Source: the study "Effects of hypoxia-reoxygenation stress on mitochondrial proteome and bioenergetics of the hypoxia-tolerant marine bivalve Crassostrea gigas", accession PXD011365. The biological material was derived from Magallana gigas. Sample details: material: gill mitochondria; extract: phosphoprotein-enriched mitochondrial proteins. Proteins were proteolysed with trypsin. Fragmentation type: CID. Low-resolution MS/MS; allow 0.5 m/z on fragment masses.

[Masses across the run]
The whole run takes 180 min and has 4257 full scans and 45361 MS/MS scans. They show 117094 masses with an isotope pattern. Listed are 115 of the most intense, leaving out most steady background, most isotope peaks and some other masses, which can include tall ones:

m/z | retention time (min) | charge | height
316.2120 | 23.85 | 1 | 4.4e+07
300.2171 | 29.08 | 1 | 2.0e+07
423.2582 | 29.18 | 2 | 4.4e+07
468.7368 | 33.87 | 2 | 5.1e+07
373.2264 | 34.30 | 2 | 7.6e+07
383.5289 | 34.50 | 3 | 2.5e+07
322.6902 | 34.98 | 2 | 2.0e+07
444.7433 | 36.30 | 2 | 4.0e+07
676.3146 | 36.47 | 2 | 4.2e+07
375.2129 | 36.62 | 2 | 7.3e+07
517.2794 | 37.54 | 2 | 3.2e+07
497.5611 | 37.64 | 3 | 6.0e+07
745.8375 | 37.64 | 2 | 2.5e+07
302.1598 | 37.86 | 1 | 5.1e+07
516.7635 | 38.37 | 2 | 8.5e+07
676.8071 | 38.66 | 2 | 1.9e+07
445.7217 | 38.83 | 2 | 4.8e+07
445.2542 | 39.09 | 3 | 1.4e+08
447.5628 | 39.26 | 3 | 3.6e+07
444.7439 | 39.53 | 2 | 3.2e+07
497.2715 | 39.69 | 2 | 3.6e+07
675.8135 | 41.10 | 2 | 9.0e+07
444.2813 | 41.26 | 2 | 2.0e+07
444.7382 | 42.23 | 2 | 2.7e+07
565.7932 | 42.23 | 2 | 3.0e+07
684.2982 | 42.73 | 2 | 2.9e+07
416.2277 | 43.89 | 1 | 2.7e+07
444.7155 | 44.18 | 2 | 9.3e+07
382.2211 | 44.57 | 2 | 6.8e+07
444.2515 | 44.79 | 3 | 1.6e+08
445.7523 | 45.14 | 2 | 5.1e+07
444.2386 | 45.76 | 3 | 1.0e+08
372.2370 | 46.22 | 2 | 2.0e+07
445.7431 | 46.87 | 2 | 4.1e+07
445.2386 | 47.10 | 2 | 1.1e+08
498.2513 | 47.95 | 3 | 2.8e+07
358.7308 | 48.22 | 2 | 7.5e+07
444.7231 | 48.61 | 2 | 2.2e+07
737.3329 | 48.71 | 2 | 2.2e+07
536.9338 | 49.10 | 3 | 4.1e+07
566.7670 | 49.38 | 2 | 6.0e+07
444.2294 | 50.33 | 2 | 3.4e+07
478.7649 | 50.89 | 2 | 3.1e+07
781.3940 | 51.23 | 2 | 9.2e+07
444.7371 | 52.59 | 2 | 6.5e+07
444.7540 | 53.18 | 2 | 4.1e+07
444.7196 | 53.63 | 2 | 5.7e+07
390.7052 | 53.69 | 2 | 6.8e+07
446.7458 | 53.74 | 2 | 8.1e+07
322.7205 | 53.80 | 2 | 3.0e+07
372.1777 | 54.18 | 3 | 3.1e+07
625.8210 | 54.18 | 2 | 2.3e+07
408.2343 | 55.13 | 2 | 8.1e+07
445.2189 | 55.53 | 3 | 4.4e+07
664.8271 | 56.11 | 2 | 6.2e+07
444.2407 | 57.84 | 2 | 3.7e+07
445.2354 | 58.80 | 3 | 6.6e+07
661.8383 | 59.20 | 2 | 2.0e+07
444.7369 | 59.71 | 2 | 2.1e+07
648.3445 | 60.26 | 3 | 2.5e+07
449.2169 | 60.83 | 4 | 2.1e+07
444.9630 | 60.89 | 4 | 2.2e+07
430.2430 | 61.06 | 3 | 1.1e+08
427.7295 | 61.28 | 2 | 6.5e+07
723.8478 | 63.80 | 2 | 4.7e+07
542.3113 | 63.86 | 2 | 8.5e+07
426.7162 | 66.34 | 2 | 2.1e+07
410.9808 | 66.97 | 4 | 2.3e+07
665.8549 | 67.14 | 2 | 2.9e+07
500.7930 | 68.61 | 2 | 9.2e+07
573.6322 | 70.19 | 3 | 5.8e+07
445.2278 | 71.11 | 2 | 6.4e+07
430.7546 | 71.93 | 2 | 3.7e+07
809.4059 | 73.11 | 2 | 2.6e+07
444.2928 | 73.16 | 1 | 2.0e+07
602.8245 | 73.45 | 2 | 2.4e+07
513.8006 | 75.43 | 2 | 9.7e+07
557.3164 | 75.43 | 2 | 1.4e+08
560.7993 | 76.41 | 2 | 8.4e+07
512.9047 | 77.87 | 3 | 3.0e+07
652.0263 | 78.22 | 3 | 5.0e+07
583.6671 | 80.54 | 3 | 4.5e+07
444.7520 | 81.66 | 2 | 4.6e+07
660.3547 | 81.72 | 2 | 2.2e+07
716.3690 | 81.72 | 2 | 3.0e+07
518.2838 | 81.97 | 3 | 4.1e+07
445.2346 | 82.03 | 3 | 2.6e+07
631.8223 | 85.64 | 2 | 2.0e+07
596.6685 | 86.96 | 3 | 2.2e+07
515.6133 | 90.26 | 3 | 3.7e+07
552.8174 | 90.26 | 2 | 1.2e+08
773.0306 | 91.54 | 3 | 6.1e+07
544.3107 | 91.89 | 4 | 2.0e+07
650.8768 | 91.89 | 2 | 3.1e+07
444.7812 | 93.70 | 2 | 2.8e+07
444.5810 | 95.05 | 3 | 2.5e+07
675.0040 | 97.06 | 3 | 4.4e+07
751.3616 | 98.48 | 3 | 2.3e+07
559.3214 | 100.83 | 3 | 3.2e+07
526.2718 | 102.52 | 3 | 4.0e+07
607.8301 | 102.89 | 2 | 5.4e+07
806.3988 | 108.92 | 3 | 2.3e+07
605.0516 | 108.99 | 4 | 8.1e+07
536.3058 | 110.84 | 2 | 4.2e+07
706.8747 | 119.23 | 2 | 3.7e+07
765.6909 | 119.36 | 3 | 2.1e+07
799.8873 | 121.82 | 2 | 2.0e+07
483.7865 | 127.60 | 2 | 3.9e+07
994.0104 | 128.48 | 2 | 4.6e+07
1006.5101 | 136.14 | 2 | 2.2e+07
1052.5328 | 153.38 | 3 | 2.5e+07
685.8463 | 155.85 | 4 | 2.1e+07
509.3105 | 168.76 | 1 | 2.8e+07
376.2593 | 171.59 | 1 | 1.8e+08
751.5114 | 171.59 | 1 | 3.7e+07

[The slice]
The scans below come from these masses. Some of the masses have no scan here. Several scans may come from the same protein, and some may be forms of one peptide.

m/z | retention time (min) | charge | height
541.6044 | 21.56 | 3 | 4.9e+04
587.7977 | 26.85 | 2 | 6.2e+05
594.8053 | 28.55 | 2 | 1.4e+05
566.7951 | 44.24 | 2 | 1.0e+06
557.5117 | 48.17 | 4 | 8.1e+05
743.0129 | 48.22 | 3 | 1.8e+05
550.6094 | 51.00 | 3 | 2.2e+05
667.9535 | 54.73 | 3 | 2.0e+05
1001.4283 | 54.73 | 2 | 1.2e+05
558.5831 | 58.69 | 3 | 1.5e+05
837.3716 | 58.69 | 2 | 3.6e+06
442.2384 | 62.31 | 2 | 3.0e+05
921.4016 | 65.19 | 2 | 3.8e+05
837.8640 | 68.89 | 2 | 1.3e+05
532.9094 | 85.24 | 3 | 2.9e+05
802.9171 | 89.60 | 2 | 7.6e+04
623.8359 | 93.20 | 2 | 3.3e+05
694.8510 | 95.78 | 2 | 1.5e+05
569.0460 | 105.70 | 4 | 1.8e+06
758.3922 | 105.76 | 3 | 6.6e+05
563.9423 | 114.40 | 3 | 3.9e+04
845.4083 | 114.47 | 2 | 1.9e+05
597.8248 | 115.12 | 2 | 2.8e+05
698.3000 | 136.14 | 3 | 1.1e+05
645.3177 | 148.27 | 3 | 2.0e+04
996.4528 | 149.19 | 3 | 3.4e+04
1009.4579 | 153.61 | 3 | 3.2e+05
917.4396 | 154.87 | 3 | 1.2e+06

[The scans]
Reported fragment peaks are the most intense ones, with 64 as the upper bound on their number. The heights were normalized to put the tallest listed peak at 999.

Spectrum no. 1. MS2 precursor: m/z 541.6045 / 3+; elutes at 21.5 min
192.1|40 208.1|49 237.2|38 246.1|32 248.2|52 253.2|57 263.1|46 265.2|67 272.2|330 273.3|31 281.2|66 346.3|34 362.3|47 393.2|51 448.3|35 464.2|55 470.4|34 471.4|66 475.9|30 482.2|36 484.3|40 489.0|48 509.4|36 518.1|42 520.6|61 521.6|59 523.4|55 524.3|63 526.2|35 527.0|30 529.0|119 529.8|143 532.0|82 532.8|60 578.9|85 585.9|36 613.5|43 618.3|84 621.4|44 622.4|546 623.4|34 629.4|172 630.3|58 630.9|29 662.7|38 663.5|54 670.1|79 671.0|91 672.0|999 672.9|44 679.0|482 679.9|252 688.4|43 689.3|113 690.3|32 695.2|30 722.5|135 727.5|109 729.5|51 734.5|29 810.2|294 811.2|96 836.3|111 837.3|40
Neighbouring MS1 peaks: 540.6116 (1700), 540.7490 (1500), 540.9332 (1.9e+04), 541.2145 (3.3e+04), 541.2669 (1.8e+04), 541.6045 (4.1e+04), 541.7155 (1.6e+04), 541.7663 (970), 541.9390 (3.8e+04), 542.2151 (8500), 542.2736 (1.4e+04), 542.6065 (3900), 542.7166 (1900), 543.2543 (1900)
Ranked matches: unidentified

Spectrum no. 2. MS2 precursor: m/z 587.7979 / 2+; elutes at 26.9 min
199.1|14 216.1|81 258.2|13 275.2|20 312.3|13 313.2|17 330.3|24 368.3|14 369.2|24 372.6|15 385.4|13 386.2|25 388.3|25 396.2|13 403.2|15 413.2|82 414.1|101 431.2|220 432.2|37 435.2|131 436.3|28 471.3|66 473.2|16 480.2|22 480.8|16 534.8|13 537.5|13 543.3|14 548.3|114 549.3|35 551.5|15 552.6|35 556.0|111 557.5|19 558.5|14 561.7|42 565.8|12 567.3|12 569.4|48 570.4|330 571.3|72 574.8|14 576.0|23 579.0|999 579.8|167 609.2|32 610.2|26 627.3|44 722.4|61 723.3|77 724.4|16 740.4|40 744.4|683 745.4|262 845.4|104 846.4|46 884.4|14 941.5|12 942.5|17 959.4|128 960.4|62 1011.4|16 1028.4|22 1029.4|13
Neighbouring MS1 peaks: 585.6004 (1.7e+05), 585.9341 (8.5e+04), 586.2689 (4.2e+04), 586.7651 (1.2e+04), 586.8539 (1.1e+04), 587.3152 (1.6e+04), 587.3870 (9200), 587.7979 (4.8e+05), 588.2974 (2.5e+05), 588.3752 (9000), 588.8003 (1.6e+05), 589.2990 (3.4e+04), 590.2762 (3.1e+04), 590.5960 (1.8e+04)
Ranked matches:
1. TNNTPVLC[Carbamidomethyl]QK (confidence 0.99)
Protein: 28S ribosomal protein S27, mitochondrial (CGI_10027880, K1QR99, Magallana gigas)
Identified fragments: 216.1 -> b2; 275.2 -> y2; 413.2 -> b4-H2O; 414.1 -> b4-NH3; 431.2 -> b4; 432.2 -> b4 isotope; 435.2 -> y3; 436.3 -> y3 isotope; 480.2 -> y8(2+); 548.3 -> y4; 549.3 -> y4 isotope; 579.0 -> precursor-H2O(2+); 609.2 -> b6-H2O; 627.3 -> b6; 722.4 -> b7-H2O; 723.3 -> b7-NH3; 724.4 -> b7-NH3 isotope; 740.4 -> b7; 744.4 -> y6; 745.4 -> y6 isotope; 845.4 -> y7; 846.4 -> y7 isotope; 959.4 -> y8; 960.4 -> y8 isotope; 1028.4 -> b9; 1029.4 -> b9 isotope

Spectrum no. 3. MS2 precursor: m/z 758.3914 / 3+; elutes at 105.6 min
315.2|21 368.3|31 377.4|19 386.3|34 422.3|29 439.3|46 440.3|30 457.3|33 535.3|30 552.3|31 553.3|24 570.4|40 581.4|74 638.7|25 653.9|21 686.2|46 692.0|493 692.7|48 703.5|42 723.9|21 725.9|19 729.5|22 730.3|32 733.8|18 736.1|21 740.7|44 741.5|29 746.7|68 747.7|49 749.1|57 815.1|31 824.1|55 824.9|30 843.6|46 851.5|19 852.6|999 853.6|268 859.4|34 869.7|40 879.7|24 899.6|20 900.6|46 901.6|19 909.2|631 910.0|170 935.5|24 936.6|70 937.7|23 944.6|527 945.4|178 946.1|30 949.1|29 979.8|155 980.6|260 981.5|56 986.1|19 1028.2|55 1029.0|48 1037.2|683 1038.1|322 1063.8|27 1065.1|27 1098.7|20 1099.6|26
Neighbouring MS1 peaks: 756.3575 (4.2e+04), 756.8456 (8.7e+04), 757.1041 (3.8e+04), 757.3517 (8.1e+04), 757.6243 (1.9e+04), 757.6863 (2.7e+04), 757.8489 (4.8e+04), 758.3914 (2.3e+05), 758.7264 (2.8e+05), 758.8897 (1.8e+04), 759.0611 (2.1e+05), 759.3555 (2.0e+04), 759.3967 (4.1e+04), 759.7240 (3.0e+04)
Ranked matches:
1. SLNAALGQLEDEREKLETEK (confidence 0.99)
Protein: Mitochondria-eating protein C-terminal domain-containing protein (A0A8W8KSA7, Magallana gigas)
Identified fragments: 315.2 -> b3; 386.3 -> b4; 457.3 -> b5; 570.4 -> b6; 692.0 -> y18(3+); 703.5 -> y11(2+); 824.1 -> y13(2+); 852.6 -> y14(2+); 909.2 -> y15(2+); 944.6 -> y16(2+); 949.1 -> b17(2+); 979.8 -> y17(2+); 1037.2 -> y18(2+)

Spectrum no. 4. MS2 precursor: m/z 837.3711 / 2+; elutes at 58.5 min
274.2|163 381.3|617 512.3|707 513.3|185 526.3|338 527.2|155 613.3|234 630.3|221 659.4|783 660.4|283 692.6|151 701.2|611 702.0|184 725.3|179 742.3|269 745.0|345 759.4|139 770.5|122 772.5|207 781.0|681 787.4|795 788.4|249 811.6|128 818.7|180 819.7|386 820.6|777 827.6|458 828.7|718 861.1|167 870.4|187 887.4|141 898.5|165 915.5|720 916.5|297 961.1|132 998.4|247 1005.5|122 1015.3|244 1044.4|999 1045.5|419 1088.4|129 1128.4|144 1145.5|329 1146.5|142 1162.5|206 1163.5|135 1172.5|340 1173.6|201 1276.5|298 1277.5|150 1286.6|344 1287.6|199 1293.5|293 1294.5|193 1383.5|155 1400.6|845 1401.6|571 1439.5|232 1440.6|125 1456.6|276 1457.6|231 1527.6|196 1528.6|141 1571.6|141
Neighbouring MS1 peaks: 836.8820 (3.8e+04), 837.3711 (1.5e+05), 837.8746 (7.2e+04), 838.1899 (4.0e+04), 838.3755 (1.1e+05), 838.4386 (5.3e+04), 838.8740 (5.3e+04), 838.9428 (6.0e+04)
Ranked matches:
1. LC[Carbamidomethyl]NNQEQQFMYAK (confidence 0.99)
Protein: Phospholipid scramblase (A0A8W8LBV4, Magallana gigas)
Identified fragments: 274.2 -> b2; 381.3 -> y3; 512.3 -> y4; 513.3 -> y4 isotope; 613.3 -> b5-NH3; 630.3 -> b5; 659.4 -> y5; 660.4 -> y5 isotope; 701.2 -> y11(2+); 742.3 -> b6-NH3; 759.4 -> b6; 781.0 -> y12(2+); 787.4 -> y6; 788.4 -> y6 isotope; 828.7 -> precursor-H2O(2+); 870.4 -> b7-NH3; 887.4 -> b7; 898.5 -> y7-NH3; 915.5 -> y7; 916.5 -> y7 isotope; 998.4 -> b8-NH3; 1015.3 -> b8; 1044.4 -> y8; 1045.5 -> y8 isotope; 1145.5 -> b9-NH3; 1146.5 -> b9-NH3 isotope; 1162.5 -> b9; 1163.5 -> b9 isotope; 1172.5 -> y9; 1173.6 -> y9 isotope; 1276.5 -> b10-NH3; 1277.5 -> b10-NH3 isotope; 1286.6 -> y10; 1287.6 -> y10 isotope; 1293.5 -> b10; 1294.5 -> b10 isotope; 1400.6 -> y11; 1401.6 -> y11 isotope; 1439.5 -> b11-NH3; 1440.6 -> b11-NH3 isotope; 1456.6 -> b11; 1457.6 -> b11 isotope; 1527.6 -> b12; 1528.6 -> b12 isotope

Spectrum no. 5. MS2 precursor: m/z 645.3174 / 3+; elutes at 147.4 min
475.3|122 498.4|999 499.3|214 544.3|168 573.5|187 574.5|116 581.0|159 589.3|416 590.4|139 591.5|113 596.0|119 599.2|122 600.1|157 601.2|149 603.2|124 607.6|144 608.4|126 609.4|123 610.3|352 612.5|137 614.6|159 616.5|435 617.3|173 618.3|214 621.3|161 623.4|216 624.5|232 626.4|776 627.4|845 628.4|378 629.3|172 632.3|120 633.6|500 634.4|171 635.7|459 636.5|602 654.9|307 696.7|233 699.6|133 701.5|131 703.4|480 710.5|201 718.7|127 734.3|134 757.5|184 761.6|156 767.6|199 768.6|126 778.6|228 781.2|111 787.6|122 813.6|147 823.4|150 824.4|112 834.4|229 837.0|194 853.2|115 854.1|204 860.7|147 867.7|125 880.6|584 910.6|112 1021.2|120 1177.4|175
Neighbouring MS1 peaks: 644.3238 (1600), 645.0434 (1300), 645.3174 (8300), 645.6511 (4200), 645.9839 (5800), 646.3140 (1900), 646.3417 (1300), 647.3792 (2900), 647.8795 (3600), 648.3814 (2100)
Ranked matches:
1. PFVMDIMDNNMQPLIR (confidence 0.90)
Protein: Phospholipid scramblase (A0A8W8LBV4, Magallana gigas)
Identified fragments: 475.3 -> b4 or b8(2+); 498.4 -> y4; 499.3 -> y4 isotope; 589.3 -> b10(2+); 616.5 -> y10(2+); 626.4 -> y5; 654.9 -> b11(2+); 703.4 -> b6; 757.5 -> y6; 767.6 -> b13(2+); 834.4 -> b7; 880.6 -> b15(2+); 1177.4 -> b10

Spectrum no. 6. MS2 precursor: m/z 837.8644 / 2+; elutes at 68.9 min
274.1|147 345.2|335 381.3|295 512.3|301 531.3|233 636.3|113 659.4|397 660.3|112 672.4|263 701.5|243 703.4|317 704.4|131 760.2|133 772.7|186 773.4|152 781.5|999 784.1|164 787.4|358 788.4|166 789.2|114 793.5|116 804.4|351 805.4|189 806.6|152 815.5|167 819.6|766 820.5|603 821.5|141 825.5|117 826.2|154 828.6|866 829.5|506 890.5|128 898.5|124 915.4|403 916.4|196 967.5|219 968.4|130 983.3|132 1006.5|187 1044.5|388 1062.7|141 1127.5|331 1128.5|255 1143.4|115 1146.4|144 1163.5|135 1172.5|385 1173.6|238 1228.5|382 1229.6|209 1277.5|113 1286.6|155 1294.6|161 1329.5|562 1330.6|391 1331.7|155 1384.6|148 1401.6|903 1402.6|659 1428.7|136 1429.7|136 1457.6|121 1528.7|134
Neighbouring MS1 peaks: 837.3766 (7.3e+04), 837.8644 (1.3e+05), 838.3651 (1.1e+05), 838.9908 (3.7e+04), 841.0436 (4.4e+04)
Against scan 4, the neutral mass is about 0.99 Da heavier. Recurring here: that scan's y5, y6, y7, y8, y9, y10, y11(2+) and y12(2+).
Ranked matches:
1. LC[Carbamidomethyl]N[Deamidated]NQEQQFMYAK (confidence 0.70)
2. LC[Carbamidomethyl]NN[Deamidated]QEQQFMYAK (confidence 0.25)
Same sequence; the site is what is uncertain.
Protein: Phospholipid scramblase (A0A8W8LBV4, Magallana gigas)
Identified fragments, taking the likeliest candidate: 274.1 -> b2; 381.3 -> y3; 512.3 -> y4; 659.4 -> y5; 660.3 -> y5 isotope; 701.5 -> y11(2+); 760.2 -> b6; 781.5 -> y12(2+); 787.4 -> y6; 788.4 -> y6 isotope; 828.6 -> precursor-H2O(2+); 915.4 -> y7; 916.4 -> y7 isotope; 1044.5 -> y8; 1146.4 -> b9-NH3; 1163.5 -> b9; 1172.5 -> y9; 1173.6 -> y9 isotope; 1277.5 -> b10-NH3; 1286.6 -> y10; 1294.6 -> b10; 1384.6 -> y11-NH3; 1401.6 -> y11; 1402.6 -> y11 isotope; 1457.6 -> b11; 1528.7 -> b12

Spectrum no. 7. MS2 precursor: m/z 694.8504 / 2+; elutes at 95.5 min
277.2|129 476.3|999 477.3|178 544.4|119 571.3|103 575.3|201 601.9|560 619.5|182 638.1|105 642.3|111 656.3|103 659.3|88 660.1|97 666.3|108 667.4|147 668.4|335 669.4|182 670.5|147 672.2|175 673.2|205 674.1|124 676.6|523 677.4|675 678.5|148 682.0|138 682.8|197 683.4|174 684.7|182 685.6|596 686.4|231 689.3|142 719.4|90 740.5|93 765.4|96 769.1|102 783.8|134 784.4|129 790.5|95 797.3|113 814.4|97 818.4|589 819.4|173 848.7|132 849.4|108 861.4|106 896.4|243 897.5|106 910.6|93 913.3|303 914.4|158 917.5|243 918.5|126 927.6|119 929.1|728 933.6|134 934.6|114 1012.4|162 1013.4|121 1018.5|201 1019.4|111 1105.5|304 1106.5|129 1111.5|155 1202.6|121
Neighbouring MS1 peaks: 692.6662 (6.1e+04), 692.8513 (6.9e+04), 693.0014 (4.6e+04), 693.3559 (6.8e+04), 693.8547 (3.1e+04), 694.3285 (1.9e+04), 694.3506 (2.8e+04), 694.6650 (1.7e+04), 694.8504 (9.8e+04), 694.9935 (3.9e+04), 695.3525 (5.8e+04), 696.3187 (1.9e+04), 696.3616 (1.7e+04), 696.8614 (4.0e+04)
Ranked matches:
1. WPSTVENVPFGR (confidence 0.99)
Protein: 28S ribosomal protein S27, mitochondrial (CGI_10027880, K1QR99, Magallana gigas)
Identified fragments: 476.3 -> y4; 477.3 -> y4 isotope; 571.3 -> b5; 575.3 -> y5; 601.9 -> y11(2+); 685.6 -> precursor-H2O(2+); 689.3 -> y6; 797.3 -> b7-NH3; 814.4 -> b7; 818.4 -> y7; 819.4 -> y7 isotope; 896.4 -> b8-NH3; 897.5 -> b8-NH3 isotope; 913.3 -> b8; 914.4 -> b8 isotope; 917.5 -> y8; 918.5 -> y8 isotope; 1018.5 -> y9; 1019.4 -> y9 isotope; 1105.5 -> y10; 1106.5 -> y10 isotope; 1202.6 -> y11

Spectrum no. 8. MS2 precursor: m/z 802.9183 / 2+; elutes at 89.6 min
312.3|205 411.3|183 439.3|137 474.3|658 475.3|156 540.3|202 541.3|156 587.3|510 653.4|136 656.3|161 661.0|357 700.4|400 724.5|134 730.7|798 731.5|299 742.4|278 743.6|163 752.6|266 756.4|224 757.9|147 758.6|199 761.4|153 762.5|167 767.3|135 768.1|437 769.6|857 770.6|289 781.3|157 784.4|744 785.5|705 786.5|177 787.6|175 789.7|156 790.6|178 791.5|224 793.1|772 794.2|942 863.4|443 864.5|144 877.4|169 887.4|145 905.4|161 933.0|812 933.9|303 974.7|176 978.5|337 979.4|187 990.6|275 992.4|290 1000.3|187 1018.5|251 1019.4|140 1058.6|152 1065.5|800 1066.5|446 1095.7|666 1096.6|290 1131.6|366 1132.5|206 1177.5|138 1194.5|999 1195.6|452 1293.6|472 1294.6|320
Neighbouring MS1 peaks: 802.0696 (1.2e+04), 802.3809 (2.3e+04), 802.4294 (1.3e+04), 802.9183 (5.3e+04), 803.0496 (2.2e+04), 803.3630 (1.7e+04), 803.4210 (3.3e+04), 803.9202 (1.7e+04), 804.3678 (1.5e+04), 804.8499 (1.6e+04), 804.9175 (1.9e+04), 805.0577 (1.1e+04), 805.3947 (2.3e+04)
Ranked matches:
1. TPIVESDYLINANR (confidence 0.99)
Protein: D-beta-hydroxybutyrate dehydrogenase, mitochondrial (A0A8W8P0Y4, Magallana gigas)
Identified fragments: 312.3 -> b3; 411.3 -> b4; 474.3 -> y4; 475.3 -> y4 isotope; 540.3 -> b5; 587.3 -> y5; 700.4 -> y6; 742.4 -> b7; 743.6 -> b7 isotope; 752.6 -> y13(2+); 794.2 -> precursor-H2O(2+); 863.4 -> y7; 864.5 -> y7 isotope; 877.4 -> a8; 887.4 -> b8-H2O; 905.4 -> b8; 978.5 -> y8; 979.4 -> y8 isotope; 1018.5 -> b9; 1019.4 -> b9 isotope; 1065.5 -> y9; 1066.5 -> y9 isotope; 1131.6 -> b10; 1132.5 -> b10 isotope; 1177.5 -> y10-NH3; 1194.5 -> y10; 1195.6 -> y10 isotope; 1293.6 -> y11; 1294.6 -> y11 isotope

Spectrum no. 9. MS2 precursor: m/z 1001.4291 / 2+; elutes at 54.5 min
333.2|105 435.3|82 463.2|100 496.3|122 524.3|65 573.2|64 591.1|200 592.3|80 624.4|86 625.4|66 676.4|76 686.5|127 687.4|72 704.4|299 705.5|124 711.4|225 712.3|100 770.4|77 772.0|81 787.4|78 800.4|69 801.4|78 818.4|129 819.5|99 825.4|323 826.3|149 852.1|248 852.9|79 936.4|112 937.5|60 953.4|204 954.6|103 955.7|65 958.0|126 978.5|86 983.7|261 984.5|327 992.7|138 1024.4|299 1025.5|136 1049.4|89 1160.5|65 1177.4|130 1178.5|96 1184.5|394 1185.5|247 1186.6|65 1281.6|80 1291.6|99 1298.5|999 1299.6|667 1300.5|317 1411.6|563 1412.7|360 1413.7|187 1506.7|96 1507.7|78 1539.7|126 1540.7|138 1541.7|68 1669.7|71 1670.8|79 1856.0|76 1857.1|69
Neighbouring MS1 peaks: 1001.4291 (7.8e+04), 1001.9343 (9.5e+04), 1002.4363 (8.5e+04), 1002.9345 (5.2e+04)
Ranked matches:
1. SPDYQINC[Carbamidomethyl]AQNSQYADK (confidence 0.99)
Protein: THD domain-containing protein (A0A8W8IRA6, Magallana gigas)
Identified fragments: 333.2 -> y3; 435.3 -> a4; 463.2 -> b4; 496.3 -> y4; 573.2 -> b5-H2O; 591.1 -> b5; 592.3 -> b5 isotope; 624.4 -> y5; 676.4 -> a6; 686.5 -> b6-H2O; 704.4 -> b6; 705.5 -> b6 isotope; 711.4 -> y6; 712.3 -> y6 isotope; 770.4 -> y13(2+); 800.4 -> b7-H2O; 801.4 -> b7-NH3; 818.4 -> b7; 825.4 -> y7; 826.3 -> y7 isotope; 852.1 -> y14(2+); 936.4 -> y8-NH3; 937.5 -> y8-NH3 isotope; 953.4 -> y8; 954.6 -> y8 isotope; 958.0 -> y16(2+); 978.5 -> b8; 992.7 -> precursor-H2O(2+); 1024.4 -> y9; 1025.5 -> y9 isotope; 1049.4 -> b9; 1160.5 -> b10-NH3; 1177.4 -> b10; 1178.5 -> b10 isotope; 1184.5 -> y10; 1185.5 -> y10 isotope; 1281.6 -> y11-NH3; 1291.6 -> b11; 1298.5 -> y11; 1299.6 -> y11 isotope; 1411.6 -> y12; 1412.7 -> y12 isotope; 1506.7 -> b13; 1507.7 -> b13 isotope; 1539.7 -> y13; 1540.7 -> y13 isotope; 1669.7 -> b14; 1670.8 -> b14 isotope

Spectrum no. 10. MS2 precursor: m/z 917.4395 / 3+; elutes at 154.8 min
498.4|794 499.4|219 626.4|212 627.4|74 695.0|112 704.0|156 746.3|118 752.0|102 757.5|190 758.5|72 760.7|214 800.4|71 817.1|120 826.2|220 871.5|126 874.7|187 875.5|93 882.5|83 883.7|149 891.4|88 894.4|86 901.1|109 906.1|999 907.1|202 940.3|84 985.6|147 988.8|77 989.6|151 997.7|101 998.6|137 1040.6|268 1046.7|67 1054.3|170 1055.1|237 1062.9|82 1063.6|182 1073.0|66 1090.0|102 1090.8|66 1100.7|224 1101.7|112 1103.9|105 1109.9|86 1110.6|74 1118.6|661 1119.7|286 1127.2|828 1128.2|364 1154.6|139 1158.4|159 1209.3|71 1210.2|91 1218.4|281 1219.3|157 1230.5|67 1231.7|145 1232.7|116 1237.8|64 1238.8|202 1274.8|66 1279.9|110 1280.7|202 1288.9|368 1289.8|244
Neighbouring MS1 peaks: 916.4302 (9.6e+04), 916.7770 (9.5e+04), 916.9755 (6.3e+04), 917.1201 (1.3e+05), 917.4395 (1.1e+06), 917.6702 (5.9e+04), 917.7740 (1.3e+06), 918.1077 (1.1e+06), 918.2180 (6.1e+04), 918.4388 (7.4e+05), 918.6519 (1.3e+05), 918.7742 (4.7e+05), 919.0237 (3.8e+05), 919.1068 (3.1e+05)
Against scan 5, this peptide measures about 816.37 Da heavier. Shared peaks include that scan's y4, y5 and y6. Shifted by that mass, divided by the ion's charge: that scan's b10(2+) to 997.7 (b17(2+) here), b11(2+) to 1062.9 (b18(2+) here), b15(2+) to 1288.9 (b22(2+) here).
Ranked matches:
1. QFC[Carbamidomethyl]GPARPFVMDIMDNNMQPLIR (confidence 0.99)
Protein: Phospholipid scramblase (A0A8W8LBV4, Magallana gigas)
Identified fragments: 498.4 -> y4; 499.4 -> y4 isotope; 626.4 -> y5; 627.4 -> y5 isotope; 695.0 -> b12-H2O(2+); 704.0 -> b12(2+); 757.5 -> y6; 758.5 -> y6 isotope; 760.7 -> b13(2+); 800.4 -> b7-NH3; 826.2 -> b14(2+); 871.5 -> y7; 883.7 -> b15(2+); 985.6 -> y8; 997.7 -> b17(2+); 1062.9 -> b18(2+); 1100.7 -> y9; 1101.7 -> y9 isotope; 1127.2 -> b19(2+); 1158.4 -> y20(2+); 1231.7 -> y10; 1232.7 -> y10 isotope; 1288.9 -> b22(2+)

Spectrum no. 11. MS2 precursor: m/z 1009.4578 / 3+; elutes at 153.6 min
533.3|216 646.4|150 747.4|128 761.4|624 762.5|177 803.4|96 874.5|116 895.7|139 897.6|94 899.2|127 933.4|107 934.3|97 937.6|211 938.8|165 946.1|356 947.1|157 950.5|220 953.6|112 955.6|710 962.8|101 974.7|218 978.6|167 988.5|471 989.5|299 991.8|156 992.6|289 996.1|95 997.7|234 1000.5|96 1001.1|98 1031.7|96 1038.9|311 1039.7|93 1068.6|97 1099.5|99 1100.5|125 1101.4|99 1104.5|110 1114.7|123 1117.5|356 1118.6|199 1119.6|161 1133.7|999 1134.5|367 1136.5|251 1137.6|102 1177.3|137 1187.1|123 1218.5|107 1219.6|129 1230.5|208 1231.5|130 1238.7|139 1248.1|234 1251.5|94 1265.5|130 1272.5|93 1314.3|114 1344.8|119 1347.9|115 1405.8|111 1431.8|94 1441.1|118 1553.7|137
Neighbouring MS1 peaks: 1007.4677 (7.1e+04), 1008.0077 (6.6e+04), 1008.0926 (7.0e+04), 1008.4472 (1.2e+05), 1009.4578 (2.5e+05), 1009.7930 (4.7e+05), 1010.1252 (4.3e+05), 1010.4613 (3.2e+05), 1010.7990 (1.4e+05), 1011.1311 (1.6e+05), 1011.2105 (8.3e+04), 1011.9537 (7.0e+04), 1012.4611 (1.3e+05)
Ranked matches:
1. VSELYDNEWTNAMENLENLDIQED[Methyl]K (confidence 0.40)
2. VSELYDNEWTNAMENLENLDIQE[Methyl]DK (confidence 0.25)
3. VSELYDNEWTNAMENLENIDIQE[Methyl]DK (confidence 0.25)
Protein: a variant or close relative of Mitochondria-eating protein C-terminal domain-containing protein (A0A8W8KSA7, Magallana gigas)
Identified fragments, taking the likeliest candidate: 533.3 -> y4; 646.4 -> y5; 761.4 -> y6; 762.5 -> y6 isotope; 874.5 -> y7; 895.7 -> y15(2+); 933.4 -> b8-NH3; 946.1 -> y16(2+); 950.5 -> b8; 955.6 -> b16(2+); 988.5 -> y8; 989.5 -> y8 isotope; 1038.9 -> y17(2+); 1099.5 -> y9-H2O; 1100.5 -> y9-NH3; 1101.4 -> y9-NH3 isotope; 1117.5 -> y9; 1118.6 -> y9 isotope; 1133.7 -> b19(2+); 1136.5 -> b9; 1137.6 -> b9 isotope; 1230.5 -> y10; 1231.5 -> y10 isotope; 1238.7 -> b21-H2O(2+); 1248.1 -> b21(2+); 1344.8 -> y11; 1431.8 -> b24-H2O(2+); 1441.1 -> b24(2+); 1553.7 -> b13

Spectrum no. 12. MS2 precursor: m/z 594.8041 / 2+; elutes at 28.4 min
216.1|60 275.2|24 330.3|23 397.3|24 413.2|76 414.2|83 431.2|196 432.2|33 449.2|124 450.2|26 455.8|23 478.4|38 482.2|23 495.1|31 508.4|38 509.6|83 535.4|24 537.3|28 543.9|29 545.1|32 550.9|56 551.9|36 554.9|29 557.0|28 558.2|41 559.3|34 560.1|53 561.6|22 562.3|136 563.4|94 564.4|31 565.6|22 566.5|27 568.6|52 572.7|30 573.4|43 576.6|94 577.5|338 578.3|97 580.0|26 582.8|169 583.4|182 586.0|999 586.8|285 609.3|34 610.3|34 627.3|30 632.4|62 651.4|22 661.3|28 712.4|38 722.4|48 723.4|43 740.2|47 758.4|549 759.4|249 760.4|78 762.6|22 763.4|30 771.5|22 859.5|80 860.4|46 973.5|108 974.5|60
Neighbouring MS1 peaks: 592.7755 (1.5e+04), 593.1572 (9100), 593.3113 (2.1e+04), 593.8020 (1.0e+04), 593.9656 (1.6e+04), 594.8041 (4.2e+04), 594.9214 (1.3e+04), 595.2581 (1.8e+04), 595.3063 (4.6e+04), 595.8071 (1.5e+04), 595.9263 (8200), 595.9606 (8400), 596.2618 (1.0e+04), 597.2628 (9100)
Relative to scan 2, this peptide measures about 14.01 Da heavier. Shared peaks include scan 2's b2, b4, b6 and y2. Moved by the same mass: that scan's y3 to 449.2, y4 to 562.3, y6 to 758.4, y7 to 859.5, y8 to 973.5.
Ranked matches:
1. TNNTPVLC[Propionamide]QK (confidence 0.90)
Protein: 28S ribosomal protein S27, mitochondrial (CGI_10027880, K1QR99, Magallana gigas)
Identified fragments: 216.1 -> b2; 275.2 -> y2; 330.3 -> b3; 413.2 -> b4-H2O; 414.2 -> b4-NH3; 431.2 -> b4; 449.2 -> y3; 450.2 -> y3 isotope; 562.3 -> y4; 586.0 -> precursor-H2O(2+); 609.3 -> b6-H2O; 627.3 -> b6; 661.3 -> y5; 712.4 -> a7; 722.4 -> b7-H2O; 758.4 -> y6; 759.4 -> y6 isotope; 859.5 -> y7; 860.4 -> y7 isotope; 973.5 -> y8; 974.5 -> y8 isotope

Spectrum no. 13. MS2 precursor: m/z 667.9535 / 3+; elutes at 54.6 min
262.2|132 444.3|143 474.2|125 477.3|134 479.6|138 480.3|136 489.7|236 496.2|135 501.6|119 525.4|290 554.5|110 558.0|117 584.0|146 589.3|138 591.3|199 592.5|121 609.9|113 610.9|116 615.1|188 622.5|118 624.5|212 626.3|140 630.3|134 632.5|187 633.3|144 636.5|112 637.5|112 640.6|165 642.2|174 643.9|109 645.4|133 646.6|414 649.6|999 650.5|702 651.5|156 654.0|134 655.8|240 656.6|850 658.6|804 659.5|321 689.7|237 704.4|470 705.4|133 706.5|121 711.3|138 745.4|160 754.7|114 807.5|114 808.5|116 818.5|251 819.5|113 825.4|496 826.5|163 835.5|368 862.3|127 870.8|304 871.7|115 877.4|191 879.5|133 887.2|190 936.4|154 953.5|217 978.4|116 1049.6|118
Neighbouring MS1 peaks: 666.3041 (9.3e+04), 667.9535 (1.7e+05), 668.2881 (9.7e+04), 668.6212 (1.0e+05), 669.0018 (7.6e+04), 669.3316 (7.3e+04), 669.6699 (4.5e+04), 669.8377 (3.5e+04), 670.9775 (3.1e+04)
The same neutral mass as scan 9, in a different charge state and at about the same time. Recurring here: scan 9's b5, b6, b8, y4, y5, y6, y7 and y8.
Ranked matches:
1. SPDYQINC[Carbamidomethyl]AQNSQYADK (confidence 0.90)
Protein: THD domain-containing protein (A0A8W8IRA6, Magallana gigas)
Identified fragments: 262.2 -> y2; 477.3 -> y8(2+); 489.7 -> b8(2+); 496.2 -> y4; 525.4 -> b9(2+); 589.3 -> b10(2+); 591.3 -> b5; 624.5 -> y5; 637.5 -> b11-H2O(2+); 646.6 -> b11(2+); 649.6 -> y11(2+); 704.4 -> b6; 705.4 -> b6 isotope; 711.3 -> y6; 825.4 -> y7; 826.5 -> y7 isotope; 835.5 -> b14(2+); 870.8 -> b15(2+); 953.5 -> y8; 978.4 -> b8

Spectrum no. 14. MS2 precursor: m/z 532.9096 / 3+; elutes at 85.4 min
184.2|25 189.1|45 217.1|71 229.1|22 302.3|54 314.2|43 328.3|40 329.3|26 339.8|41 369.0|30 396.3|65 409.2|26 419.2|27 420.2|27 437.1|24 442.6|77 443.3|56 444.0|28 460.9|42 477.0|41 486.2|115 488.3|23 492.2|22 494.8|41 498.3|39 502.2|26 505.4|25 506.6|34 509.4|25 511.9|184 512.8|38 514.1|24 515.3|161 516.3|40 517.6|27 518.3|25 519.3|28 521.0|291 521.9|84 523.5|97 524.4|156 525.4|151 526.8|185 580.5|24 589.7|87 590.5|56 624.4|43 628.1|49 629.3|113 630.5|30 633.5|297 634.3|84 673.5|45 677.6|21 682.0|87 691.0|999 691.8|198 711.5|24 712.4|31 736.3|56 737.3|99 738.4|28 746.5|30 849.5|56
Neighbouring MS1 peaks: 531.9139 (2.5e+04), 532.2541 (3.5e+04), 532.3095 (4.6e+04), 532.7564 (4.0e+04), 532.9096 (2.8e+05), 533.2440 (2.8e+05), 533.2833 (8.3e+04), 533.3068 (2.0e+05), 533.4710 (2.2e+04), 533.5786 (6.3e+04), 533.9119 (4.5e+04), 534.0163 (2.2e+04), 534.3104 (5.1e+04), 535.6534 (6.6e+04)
Ranked matches:
1. DTDSEEEIREAFR (confidence 0.95)
Protein: a variant or close relative of Calmodulin (CGI_10006482, K1PMY9, Magallana gigas)
Identified fragments: 189.1 -> a2; 217.1 -> b2; 396.3 -> y6(2+); 419.2 -> b4; 589.7 -> y9(2+); 629.3 -> b11-H2O(2+); 633.5 -> y10(2+); 682.0 -> y11-H2O(2+); 691.0 -> y11(2+)

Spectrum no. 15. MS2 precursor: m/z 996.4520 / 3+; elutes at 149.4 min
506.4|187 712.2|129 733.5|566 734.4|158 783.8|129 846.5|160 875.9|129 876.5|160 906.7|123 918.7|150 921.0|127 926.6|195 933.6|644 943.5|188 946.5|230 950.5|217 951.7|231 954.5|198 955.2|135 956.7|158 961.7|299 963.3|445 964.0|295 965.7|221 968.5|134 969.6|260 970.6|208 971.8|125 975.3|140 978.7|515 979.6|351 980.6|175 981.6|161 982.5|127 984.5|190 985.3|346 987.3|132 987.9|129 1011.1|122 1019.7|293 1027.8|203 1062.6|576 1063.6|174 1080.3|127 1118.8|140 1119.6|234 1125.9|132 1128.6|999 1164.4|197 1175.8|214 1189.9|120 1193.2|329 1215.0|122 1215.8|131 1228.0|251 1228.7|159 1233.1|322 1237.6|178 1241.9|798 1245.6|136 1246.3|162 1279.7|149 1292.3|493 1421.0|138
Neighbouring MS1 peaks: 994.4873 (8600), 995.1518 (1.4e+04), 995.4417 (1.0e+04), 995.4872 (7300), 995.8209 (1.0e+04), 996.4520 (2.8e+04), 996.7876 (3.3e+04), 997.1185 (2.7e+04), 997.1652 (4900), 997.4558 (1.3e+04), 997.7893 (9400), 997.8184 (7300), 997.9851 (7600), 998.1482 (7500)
Ranked matches:
1. VSELYDNEWTNAM[Oxidation]ENLESLNITEEK (confidence 0.90)
Protein: Mitochondria-eating protein C-terminal domain-containing protein (A0A8W8KSA7, Magallana gigas)
Identified fragments: 506.4 -> y4; 712.2 -> b12(2+); 733.5 -> y6; 734.4 -> y6 isotope; 783.8 -> y13(2+); 846.5 -> y7; 875.9 -> y15(2+); 926.6 -> y16(2+); 933.6 -> y8; 950.5 -> b8; 954.5 -> b16-H2O(2+); 963.3 -> b16(2+); 1019.7 -> y17(2+); 1062.6 -> y9; 1063.6 -> y9 isotope; 1175.8 -> y10; 1237.6 -> b10; 1241.9 -> b21(2+); 1292.3 -> b22(2+)

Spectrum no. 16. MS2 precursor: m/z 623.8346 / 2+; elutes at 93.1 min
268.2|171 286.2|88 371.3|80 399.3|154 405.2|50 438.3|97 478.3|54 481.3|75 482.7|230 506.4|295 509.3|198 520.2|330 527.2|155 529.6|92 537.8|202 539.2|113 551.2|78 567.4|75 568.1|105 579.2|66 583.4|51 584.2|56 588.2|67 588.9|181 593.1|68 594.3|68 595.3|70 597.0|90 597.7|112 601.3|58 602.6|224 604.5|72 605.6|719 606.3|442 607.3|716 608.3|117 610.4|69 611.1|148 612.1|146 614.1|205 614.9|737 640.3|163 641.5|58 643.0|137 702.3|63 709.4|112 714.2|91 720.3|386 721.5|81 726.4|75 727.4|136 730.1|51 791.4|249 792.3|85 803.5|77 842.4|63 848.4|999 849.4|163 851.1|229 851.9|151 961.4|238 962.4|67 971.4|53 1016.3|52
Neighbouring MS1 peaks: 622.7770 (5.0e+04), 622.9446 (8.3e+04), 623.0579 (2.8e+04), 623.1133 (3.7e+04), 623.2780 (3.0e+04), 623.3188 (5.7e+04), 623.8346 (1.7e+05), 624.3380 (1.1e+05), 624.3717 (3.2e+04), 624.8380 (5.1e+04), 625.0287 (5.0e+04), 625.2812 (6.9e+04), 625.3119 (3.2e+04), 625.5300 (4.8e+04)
Ranked matches:
1. ATILGALSDETR (confidence 0.99)
Protein: D-beta-hydroxybutyrate dehydrogenase, mitochondrial (A0A8W8P0Y4, Magallana gigas)
Identified fragments: 268.2 -> b3-H2O; 286.2 -> b3; 371.3 -> a4; 399.3 -> b4; 405.2 -> y3; 438.3 -> b5-H2O; 481.3 -> y9(2+); 509.3 -> b6-H2O; 520.2 -> y4; 527.2 -> b6; 537.8 -> y10(2+); 588.2 -> y11(2+); 607.3 -> y5; 608.3 -> y5 isotope; 614.9 -> precursor-H2O(2+); 640.3 -> b7; 641.5 -> b7 isotope; 702.3 -> y6-H2O; 709.4 -> b8-H2O; 720.3 -> y6; 721.5 -> y6 isotope; 727.4 -> b8; 791.4 -> y7; 792.3 -> y7 isotope; 842.4 -> b9; 848.4 -> y8; 849.4 -> y8 isotope; 961.4 -> y9; 962.4 -> y9 isotope; 971.4 -> b10

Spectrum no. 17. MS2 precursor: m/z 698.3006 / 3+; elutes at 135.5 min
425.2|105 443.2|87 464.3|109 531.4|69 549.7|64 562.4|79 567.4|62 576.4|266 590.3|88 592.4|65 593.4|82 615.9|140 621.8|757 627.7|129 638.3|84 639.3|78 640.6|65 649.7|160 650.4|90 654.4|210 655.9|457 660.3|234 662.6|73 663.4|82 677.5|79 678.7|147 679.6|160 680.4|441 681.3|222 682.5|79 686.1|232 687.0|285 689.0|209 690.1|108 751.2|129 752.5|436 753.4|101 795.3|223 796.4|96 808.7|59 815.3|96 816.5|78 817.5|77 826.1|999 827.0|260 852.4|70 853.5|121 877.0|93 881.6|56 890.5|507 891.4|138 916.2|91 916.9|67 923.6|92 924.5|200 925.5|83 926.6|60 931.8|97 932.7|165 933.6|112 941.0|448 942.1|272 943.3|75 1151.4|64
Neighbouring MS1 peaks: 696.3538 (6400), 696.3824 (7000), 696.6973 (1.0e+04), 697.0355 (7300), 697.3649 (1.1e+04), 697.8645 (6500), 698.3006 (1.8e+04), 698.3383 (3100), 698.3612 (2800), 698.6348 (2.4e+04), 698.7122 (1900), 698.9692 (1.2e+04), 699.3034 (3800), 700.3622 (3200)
Ranked matches: none found

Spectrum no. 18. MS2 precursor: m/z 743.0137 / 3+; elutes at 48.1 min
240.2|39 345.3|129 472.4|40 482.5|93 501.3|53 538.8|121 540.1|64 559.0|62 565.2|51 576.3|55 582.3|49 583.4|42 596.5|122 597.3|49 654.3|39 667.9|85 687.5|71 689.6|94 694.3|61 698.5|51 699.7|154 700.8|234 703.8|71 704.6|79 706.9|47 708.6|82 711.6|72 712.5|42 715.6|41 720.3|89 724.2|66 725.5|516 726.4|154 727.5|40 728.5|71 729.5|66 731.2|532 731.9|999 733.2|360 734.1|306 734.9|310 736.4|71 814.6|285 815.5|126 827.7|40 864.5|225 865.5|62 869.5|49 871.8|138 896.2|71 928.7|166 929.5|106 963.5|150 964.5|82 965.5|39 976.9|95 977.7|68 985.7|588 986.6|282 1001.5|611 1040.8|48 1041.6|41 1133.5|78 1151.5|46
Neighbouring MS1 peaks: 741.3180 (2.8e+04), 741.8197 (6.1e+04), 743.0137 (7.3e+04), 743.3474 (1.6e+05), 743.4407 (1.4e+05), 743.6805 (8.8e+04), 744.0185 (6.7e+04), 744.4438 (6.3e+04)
Ranked matches:
1. EKNNNYSADDIVC[Carbamidomethyl]QETAKK (confidence 0.99)
Protein: Mitochondria-eating protein C-terminal domain-containing protein (A0A8W8KSA7, Magallana gigas)
Identified fragments: 240.2 -> b2-H2O; 482.5 -> y8(2+); 538.8 -> y9(2+); 582.3 -> b5-H2O; 596.5 -> y10(2+); 689.6 -> y12(2+); 704.6 -> y6; 733.2 -> y13(2+); 814.6 -> y14(2+); 864.5 -> y7; 865.5 -> y7 isotope; 871.8 -> y15(2+); 928.7 -> y16(2+); 963.5 -> y8; 964.5 -> y8 isotope; 985.7 -> y17(2+); 1133.5 -> b10-H2O; 1151.5 -> b10

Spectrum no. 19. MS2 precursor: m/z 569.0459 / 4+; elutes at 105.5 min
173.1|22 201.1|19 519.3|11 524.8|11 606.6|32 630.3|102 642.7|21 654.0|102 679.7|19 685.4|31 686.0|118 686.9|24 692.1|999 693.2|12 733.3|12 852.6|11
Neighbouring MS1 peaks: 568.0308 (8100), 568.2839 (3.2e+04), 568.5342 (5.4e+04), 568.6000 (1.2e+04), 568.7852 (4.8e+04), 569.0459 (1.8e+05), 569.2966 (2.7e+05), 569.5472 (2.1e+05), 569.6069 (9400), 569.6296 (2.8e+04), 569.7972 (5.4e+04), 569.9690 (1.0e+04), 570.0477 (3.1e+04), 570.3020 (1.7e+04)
Ranked matches:
1. SLNAALGQLEDEREKLETEK (confidence 0.90)
Protein: Mitochondria-eating protein C-terminal domain-containing protein (A0A8W8KSA7, Magallana gigas)
Identified fragments: 173.1 -> a2; 201.1 -> b2; 606.6 -> y15(3+); 654.0 -> y17(3+); 686.0 -> y18-H2O(3+) or y18-NH3(3+); 692.1 -> y18(3+)

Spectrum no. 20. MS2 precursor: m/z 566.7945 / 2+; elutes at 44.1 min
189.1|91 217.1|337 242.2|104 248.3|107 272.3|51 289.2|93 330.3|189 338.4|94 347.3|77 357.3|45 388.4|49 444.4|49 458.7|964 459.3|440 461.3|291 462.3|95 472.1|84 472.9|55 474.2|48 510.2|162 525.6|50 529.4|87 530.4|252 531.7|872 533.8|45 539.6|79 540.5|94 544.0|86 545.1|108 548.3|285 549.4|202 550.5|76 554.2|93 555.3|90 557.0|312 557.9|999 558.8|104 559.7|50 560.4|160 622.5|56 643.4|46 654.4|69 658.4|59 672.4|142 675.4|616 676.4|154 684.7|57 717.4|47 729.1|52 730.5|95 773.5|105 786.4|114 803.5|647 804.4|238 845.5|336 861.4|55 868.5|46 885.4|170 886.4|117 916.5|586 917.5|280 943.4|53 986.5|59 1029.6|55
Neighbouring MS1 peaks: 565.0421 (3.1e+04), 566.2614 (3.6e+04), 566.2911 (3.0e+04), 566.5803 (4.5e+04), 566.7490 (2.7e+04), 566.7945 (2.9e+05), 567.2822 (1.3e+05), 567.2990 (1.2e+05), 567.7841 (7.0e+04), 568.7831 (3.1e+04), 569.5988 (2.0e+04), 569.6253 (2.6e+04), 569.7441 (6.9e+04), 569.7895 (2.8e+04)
Ranked matches:
1. SELQDVKDAK (confidence 0.99)
Protein: Mitochondria-eating protein C-terminal domain-containing protein (A0A8W8KSA7, Magallana gigas)
Identified fragments: 189.1 -> a2; 217.1 -> b2; 330.3 -> b3; 338.4 -> y6(2+); 444.4 -> y4-NH3; 458.7 -> y8(2+) or b8(2+); 461.3 -> y4; 462.3 -> y4 isotope; 557.9 -> precursor-H2O(2+); 560.4 -> y5; 654.4 -> b6-H2O; 658.4 -> y6-NH3; 672.4 -> b6; 675.4 -> y6; 676.4 -> y6 isotope; 786.4 -> y7-NH3; 803.5 -> y7; 804.4 -> y7 isotope; 916.5 -> y8; 917.5 -> y8 isotope; 986.5 -> b9

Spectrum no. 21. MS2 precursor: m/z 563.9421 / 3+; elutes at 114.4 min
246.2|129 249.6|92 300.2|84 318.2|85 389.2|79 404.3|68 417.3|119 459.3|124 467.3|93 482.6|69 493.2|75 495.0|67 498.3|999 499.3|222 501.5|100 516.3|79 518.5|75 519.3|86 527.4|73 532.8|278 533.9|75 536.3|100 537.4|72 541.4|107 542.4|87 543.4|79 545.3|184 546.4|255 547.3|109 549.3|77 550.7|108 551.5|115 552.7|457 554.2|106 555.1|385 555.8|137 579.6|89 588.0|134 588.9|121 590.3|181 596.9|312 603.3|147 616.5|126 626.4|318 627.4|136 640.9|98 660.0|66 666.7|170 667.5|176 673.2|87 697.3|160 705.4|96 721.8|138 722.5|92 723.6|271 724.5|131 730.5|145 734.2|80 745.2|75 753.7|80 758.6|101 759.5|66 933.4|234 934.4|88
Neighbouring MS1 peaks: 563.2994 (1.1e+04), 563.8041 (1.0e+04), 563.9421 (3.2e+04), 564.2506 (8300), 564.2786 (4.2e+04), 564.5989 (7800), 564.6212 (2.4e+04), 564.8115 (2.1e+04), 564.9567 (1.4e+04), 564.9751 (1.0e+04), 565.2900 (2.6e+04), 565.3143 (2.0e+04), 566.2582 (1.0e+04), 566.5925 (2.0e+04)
Compared with scan 5, this peptide measures about 244.13 Da lighter. The peaks in common include scan 5's y4, y5 and y10(2+). Shifted by that mass, divided by the ion's charge: scan 5's b6 to 459.3 (b4 here), b7 to 590.3 (b5 here), b10 to 933.4 (b8 here), b10(2+) to 467.3 (b8(2+) here), b11(2+) to 532.8 (b9(2+) here).
Ranked matches:
1. VMDIMDNNMQPLIR (confidence 0.99)
Protein: Phospholipid scramblase (A0A8W8LBV4, Magallana gigas)
Identified fragments: 318.2 -> a3; 459.3 -> b4; 467.3 -> b8(2+); 493.2 -> y8(2+); 498.3 -> y4; 499.3 -> y4 isotope; 532.8 -> b9(2+); 590.3 -> b5; 596.9 -> b10(2+); 616.5 -> y10(2+); 626.4 -> y5; 627.4 -> y5 isotope; 705.4 -> b6; 730.5 -> y12(2+); 758.6 -> b13(2+); 933.4 -> b8; 934.4 -> b8 isotope

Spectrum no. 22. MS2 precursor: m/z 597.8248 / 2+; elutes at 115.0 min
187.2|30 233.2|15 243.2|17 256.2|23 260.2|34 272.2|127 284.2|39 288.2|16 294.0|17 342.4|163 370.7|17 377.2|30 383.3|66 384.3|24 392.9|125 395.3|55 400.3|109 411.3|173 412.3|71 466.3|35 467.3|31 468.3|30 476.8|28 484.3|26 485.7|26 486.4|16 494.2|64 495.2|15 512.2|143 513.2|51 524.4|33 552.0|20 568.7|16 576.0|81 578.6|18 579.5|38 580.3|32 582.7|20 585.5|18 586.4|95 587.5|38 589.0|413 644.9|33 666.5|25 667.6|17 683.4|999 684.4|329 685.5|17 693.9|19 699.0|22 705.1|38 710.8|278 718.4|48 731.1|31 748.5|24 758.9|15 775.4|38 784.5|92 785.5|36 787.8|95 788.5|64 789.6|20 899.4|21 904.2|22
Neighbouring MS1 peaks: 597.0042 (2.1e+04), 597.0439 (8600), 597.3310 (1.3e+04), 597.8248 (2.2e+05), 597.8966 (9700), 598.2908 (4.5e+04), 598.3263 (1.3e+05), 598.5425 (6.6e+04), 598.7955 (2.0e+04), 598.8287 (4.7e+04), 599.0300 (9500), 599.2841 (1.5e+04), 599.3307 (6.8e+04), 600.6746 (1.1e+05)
Ranked matches:
1. [Gln->pyro-Glu]-QLWTPWKPR (confidence 0.99)
Protein: Phospholipid scramblase (A0A8W8LBV4, Magallana gigas)
Identified fragments: 272.2 -> y2; 342.4 -> y5(2+); 392.9 -> y6(2+); 400.3 -> y3; 411.3 -> b3; 484.3 -> a4; 494.2 -> b4-H2O; 512.2 -> b4; 513.2 -> b4 isotope; 586.4 -> y4; 587.5 -> y4 isotope; 589.0 -> precursor-H2O(2+); 666.5 -> y5-NH3; 683.4 -> y5; 684.4 -> y5 isotope; 784.5 -> y6; 785.5 -> y6 isotope

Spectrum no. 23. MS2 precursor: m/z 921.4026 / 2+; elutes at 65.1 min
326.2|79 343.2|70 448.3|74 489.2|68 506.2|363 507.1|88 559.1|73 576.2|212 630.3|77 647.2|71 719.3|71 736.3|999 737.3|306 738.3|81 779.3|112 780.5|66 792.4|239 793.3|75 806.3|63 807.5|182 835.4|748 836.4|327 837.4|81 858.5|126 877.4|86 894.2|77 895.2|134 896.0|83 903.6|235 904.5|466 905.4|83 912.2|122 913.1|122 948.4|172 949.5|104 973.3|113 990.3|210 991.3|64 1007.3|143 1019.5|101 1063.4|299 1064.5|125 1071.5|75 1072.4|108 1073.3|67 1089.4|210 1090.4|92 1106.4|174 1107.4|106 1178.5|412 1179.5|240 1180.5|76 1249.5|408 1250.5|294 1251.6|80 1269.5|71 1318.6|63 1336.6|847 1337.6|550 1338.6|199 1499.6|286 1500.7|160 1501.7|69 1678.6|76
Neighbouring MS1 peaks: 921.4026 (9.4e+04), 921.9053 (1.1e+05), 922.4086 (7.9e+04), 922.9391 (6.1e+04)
Ranked matches:
1. NNNYSADDIVC[Carbamidomethyl]QETAK (confidence 0.99)
Protein: Mitochondria-eating protein C-terminal domain-containing protein (A0A8W8KSA7, Magallana gigas)
Identified fragments: 326.2 -> b3-NH3; 343.2 -> b3; 448.3 -> y4; 489.2 -> b4-NH3; 506.2 -> b4; 507.1 -> b4 isotope; 559.1 -> y5-NH3; 576.2 -> y5; 647.2 -> b6-NH3; 719.3 -> y6-NH3; 736.3 -> y6; 737.3 -> y6 isotope; 779.3 -> b7; 780.5 -> b7 isotope; 807.5 -> y14(2+); 835.4 -> y7; 836.4 -> y7 isotope; 894.2 -> b8; 912.2 -> precursor-H2O(2+); 948.4 -> y8; 949.5 -> y8 isotope; 990.3 -> b9-NH3; 991.3 -> b9-NH3 isotope; 1007.3 -> b9; 1063.4 -> y9; 1064.5 -> y9 isotope; 1089.4 -> b10-NH3; 1090.4 -> b10-NH3 isotope; 1106.4 -> b10; 1107.4 -> b10 isotope; 1178.5 -> y10; 1179.5 -> y10 isotope; 1249.5 -> y11; 1250.5 -> y11 isotope; 1318.6 -> y12-H2O; 1336.6 -> y12; 1337.6 -> y12 isotope; 1499.6 -> y13; 1500.7 -> y13 isotope; 1678.6 -> b15-NH3

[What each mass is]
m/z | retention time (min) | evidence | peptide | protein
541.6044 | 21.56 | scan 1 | no label | -
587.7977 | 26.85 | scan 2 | TNNTPVLC[Carbamidomethyl]QK | 28S ribosomal protein S27, mitochondrial (K1QR99)
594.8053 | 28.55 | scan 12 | TNNTPVLC[Propionamide]QK | 28S ribosomal protein S27, mitochondrial (K1QR99)
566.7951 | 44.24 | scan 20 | SELQDVKDAK | Mitochondria-eating protein C-terminal domain-containing protein (A0A8W8KSA7)
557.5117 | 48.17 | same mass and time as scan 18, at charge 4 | EKNNNYSADDIVC[Carbamidomethyl]QETAKK | Mitochondria-eating protein C-terminal domain-containing protein (A0A8W8KSA7)
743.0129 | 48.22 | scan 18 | EKNNNYSADDIVC[Carbamidomethyl]QETAKK | Mitochondria-eating protein C-terminal domain-containing protein (A0A8W8KSA7)
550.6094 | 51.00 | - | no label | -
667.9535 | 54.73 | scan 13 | SPDYQINC[Carbamidomethyl]AQNSQYADK | THD domain-containing protein (A0A8W8IRA6)
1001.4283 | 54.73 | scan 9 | SPDYQINC[Carbamidomethyl]AQNSQYADK | THD domain-containing protein (A0A8W8IRA6)
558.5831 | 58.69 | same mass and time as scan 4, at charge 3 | LC[Carbamidomethyl]NNQEQQFMYAK | Phospholipid scramblase (A0A8W8LBV4)
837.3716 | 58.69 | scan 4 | LC[Carbamidomethyl]NNQEQQFMYAK | Phospholipid scramblase (A0A8W8LBV4)
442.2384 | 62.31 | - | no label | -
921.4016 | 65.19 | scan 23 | NNNYSADDIVC[Carbamidomethyl]QETAK | Mitochondria-eating protein C-terminal domain-containing protein (A0A8W8KSA7)
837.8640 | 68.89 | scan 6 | LC[Carbamidomethyl]N[Deamidated]NQEQQFMYAK (site uncertain) | Phospholipid scramblase (A0A8W8LBV4)
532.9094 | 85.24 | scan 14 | DTDSEEEIREAFR | a variant or close relative of Calmodulin (K1PMY9)
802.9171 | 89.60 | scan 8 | TPIVESDYLINANR | D-beta-hydroxybutyrate dehydrogenase, mitochondrial (A0A8W8P0Y4)
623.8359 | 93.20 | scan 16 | ATILGALSDETR | D-beta-hydroxybutyrate dehydrogenase, mitochondrial (A0A8W8P0Y4)
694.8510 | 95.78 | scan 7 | WPSTVENVPFGR | 28S ribosomal protein S27, mitochondrial (K1QR99)
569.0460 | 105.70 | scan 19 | SLNAALGQLEDEREKLETEK | Mitochondria-eating protein C-terminal domain-containing protein (A0A8W8KSA7)
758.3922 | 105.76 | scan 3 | SLNAALGQLEDEREKLETEK | Mitochondria-eating protein C-terminal domain-containing protein (A0A8W8KSA7)
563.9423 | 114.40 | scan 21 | VMDIMDNNMQPLIR | Phospholipid scramblase (A0A8W8LBV4)
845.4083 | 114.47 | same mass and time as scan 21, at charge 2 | VMDIMDNNMQPLIR | Phospholipid scramblase (A0A8W8LBV4)
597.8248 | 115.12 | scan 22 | [Gln->pyro-Glu]-QLWTPWKPR | Phospholipid scramblase (A0A8W8LBV4)
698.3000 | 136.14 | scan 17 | no label | -
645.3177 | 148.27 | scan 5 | PFVMDIMDNNMQPLIR | Phospholipid scramblase (A0A8W8LBV4)
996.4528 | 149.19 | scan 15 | VSELYDNEWTNAM[Oxidation]ENLESLNITEEK | Mitochondria-eating protein C-terminal domain-containing protein (A0A8W8KSA7)
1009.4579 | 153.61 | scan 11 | VSELYDNEWTNAMENLENLDIQED[Methyl]K (site uncertain) | a variant or close relative of Mitochondria-eating protein C-terminal domain-containing protein (A0A8W8KSA7)
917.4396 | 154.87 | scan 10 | QFC[Carbamidomethyl]GPARPFVMDIMDNNMQPLIR | Phospholipid scramblase (A0A8W8LBV4)

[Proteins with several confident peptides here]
- Scans 2, 7 and 12: 2 peptides of 28S ribosomal protein S27, mitochondrial (CGI_10027880, K1QR99, Magallana gigas). These scans cover residues 77-88 and 309-318 of its 504 residues.
- Scans 3, 11, 15, 18, 19, 20 and 23: 6 peptides of Mitochondria-eating protein C-terminal domain-containing protein (A0A8W8KSA7, Magallana gigas) or of its close relatives.
- Scans 4, 5, 6, 10, 21 and 22: 5 peptides of Phospholipid scramblase (A0A8W8LBV4, Magallana gigas). These scans cover residues 71-83, 92-114 and 149-157 of its 250 residues.
- Scans 8 and 16: 2 peptides of D-beta-hydroxybutyrate dehydrogenase, mitochondrial (A0A8W8P0Y4, Magallana gigas). These scans cover residues 339-352 and 419-430 of its 478 residues.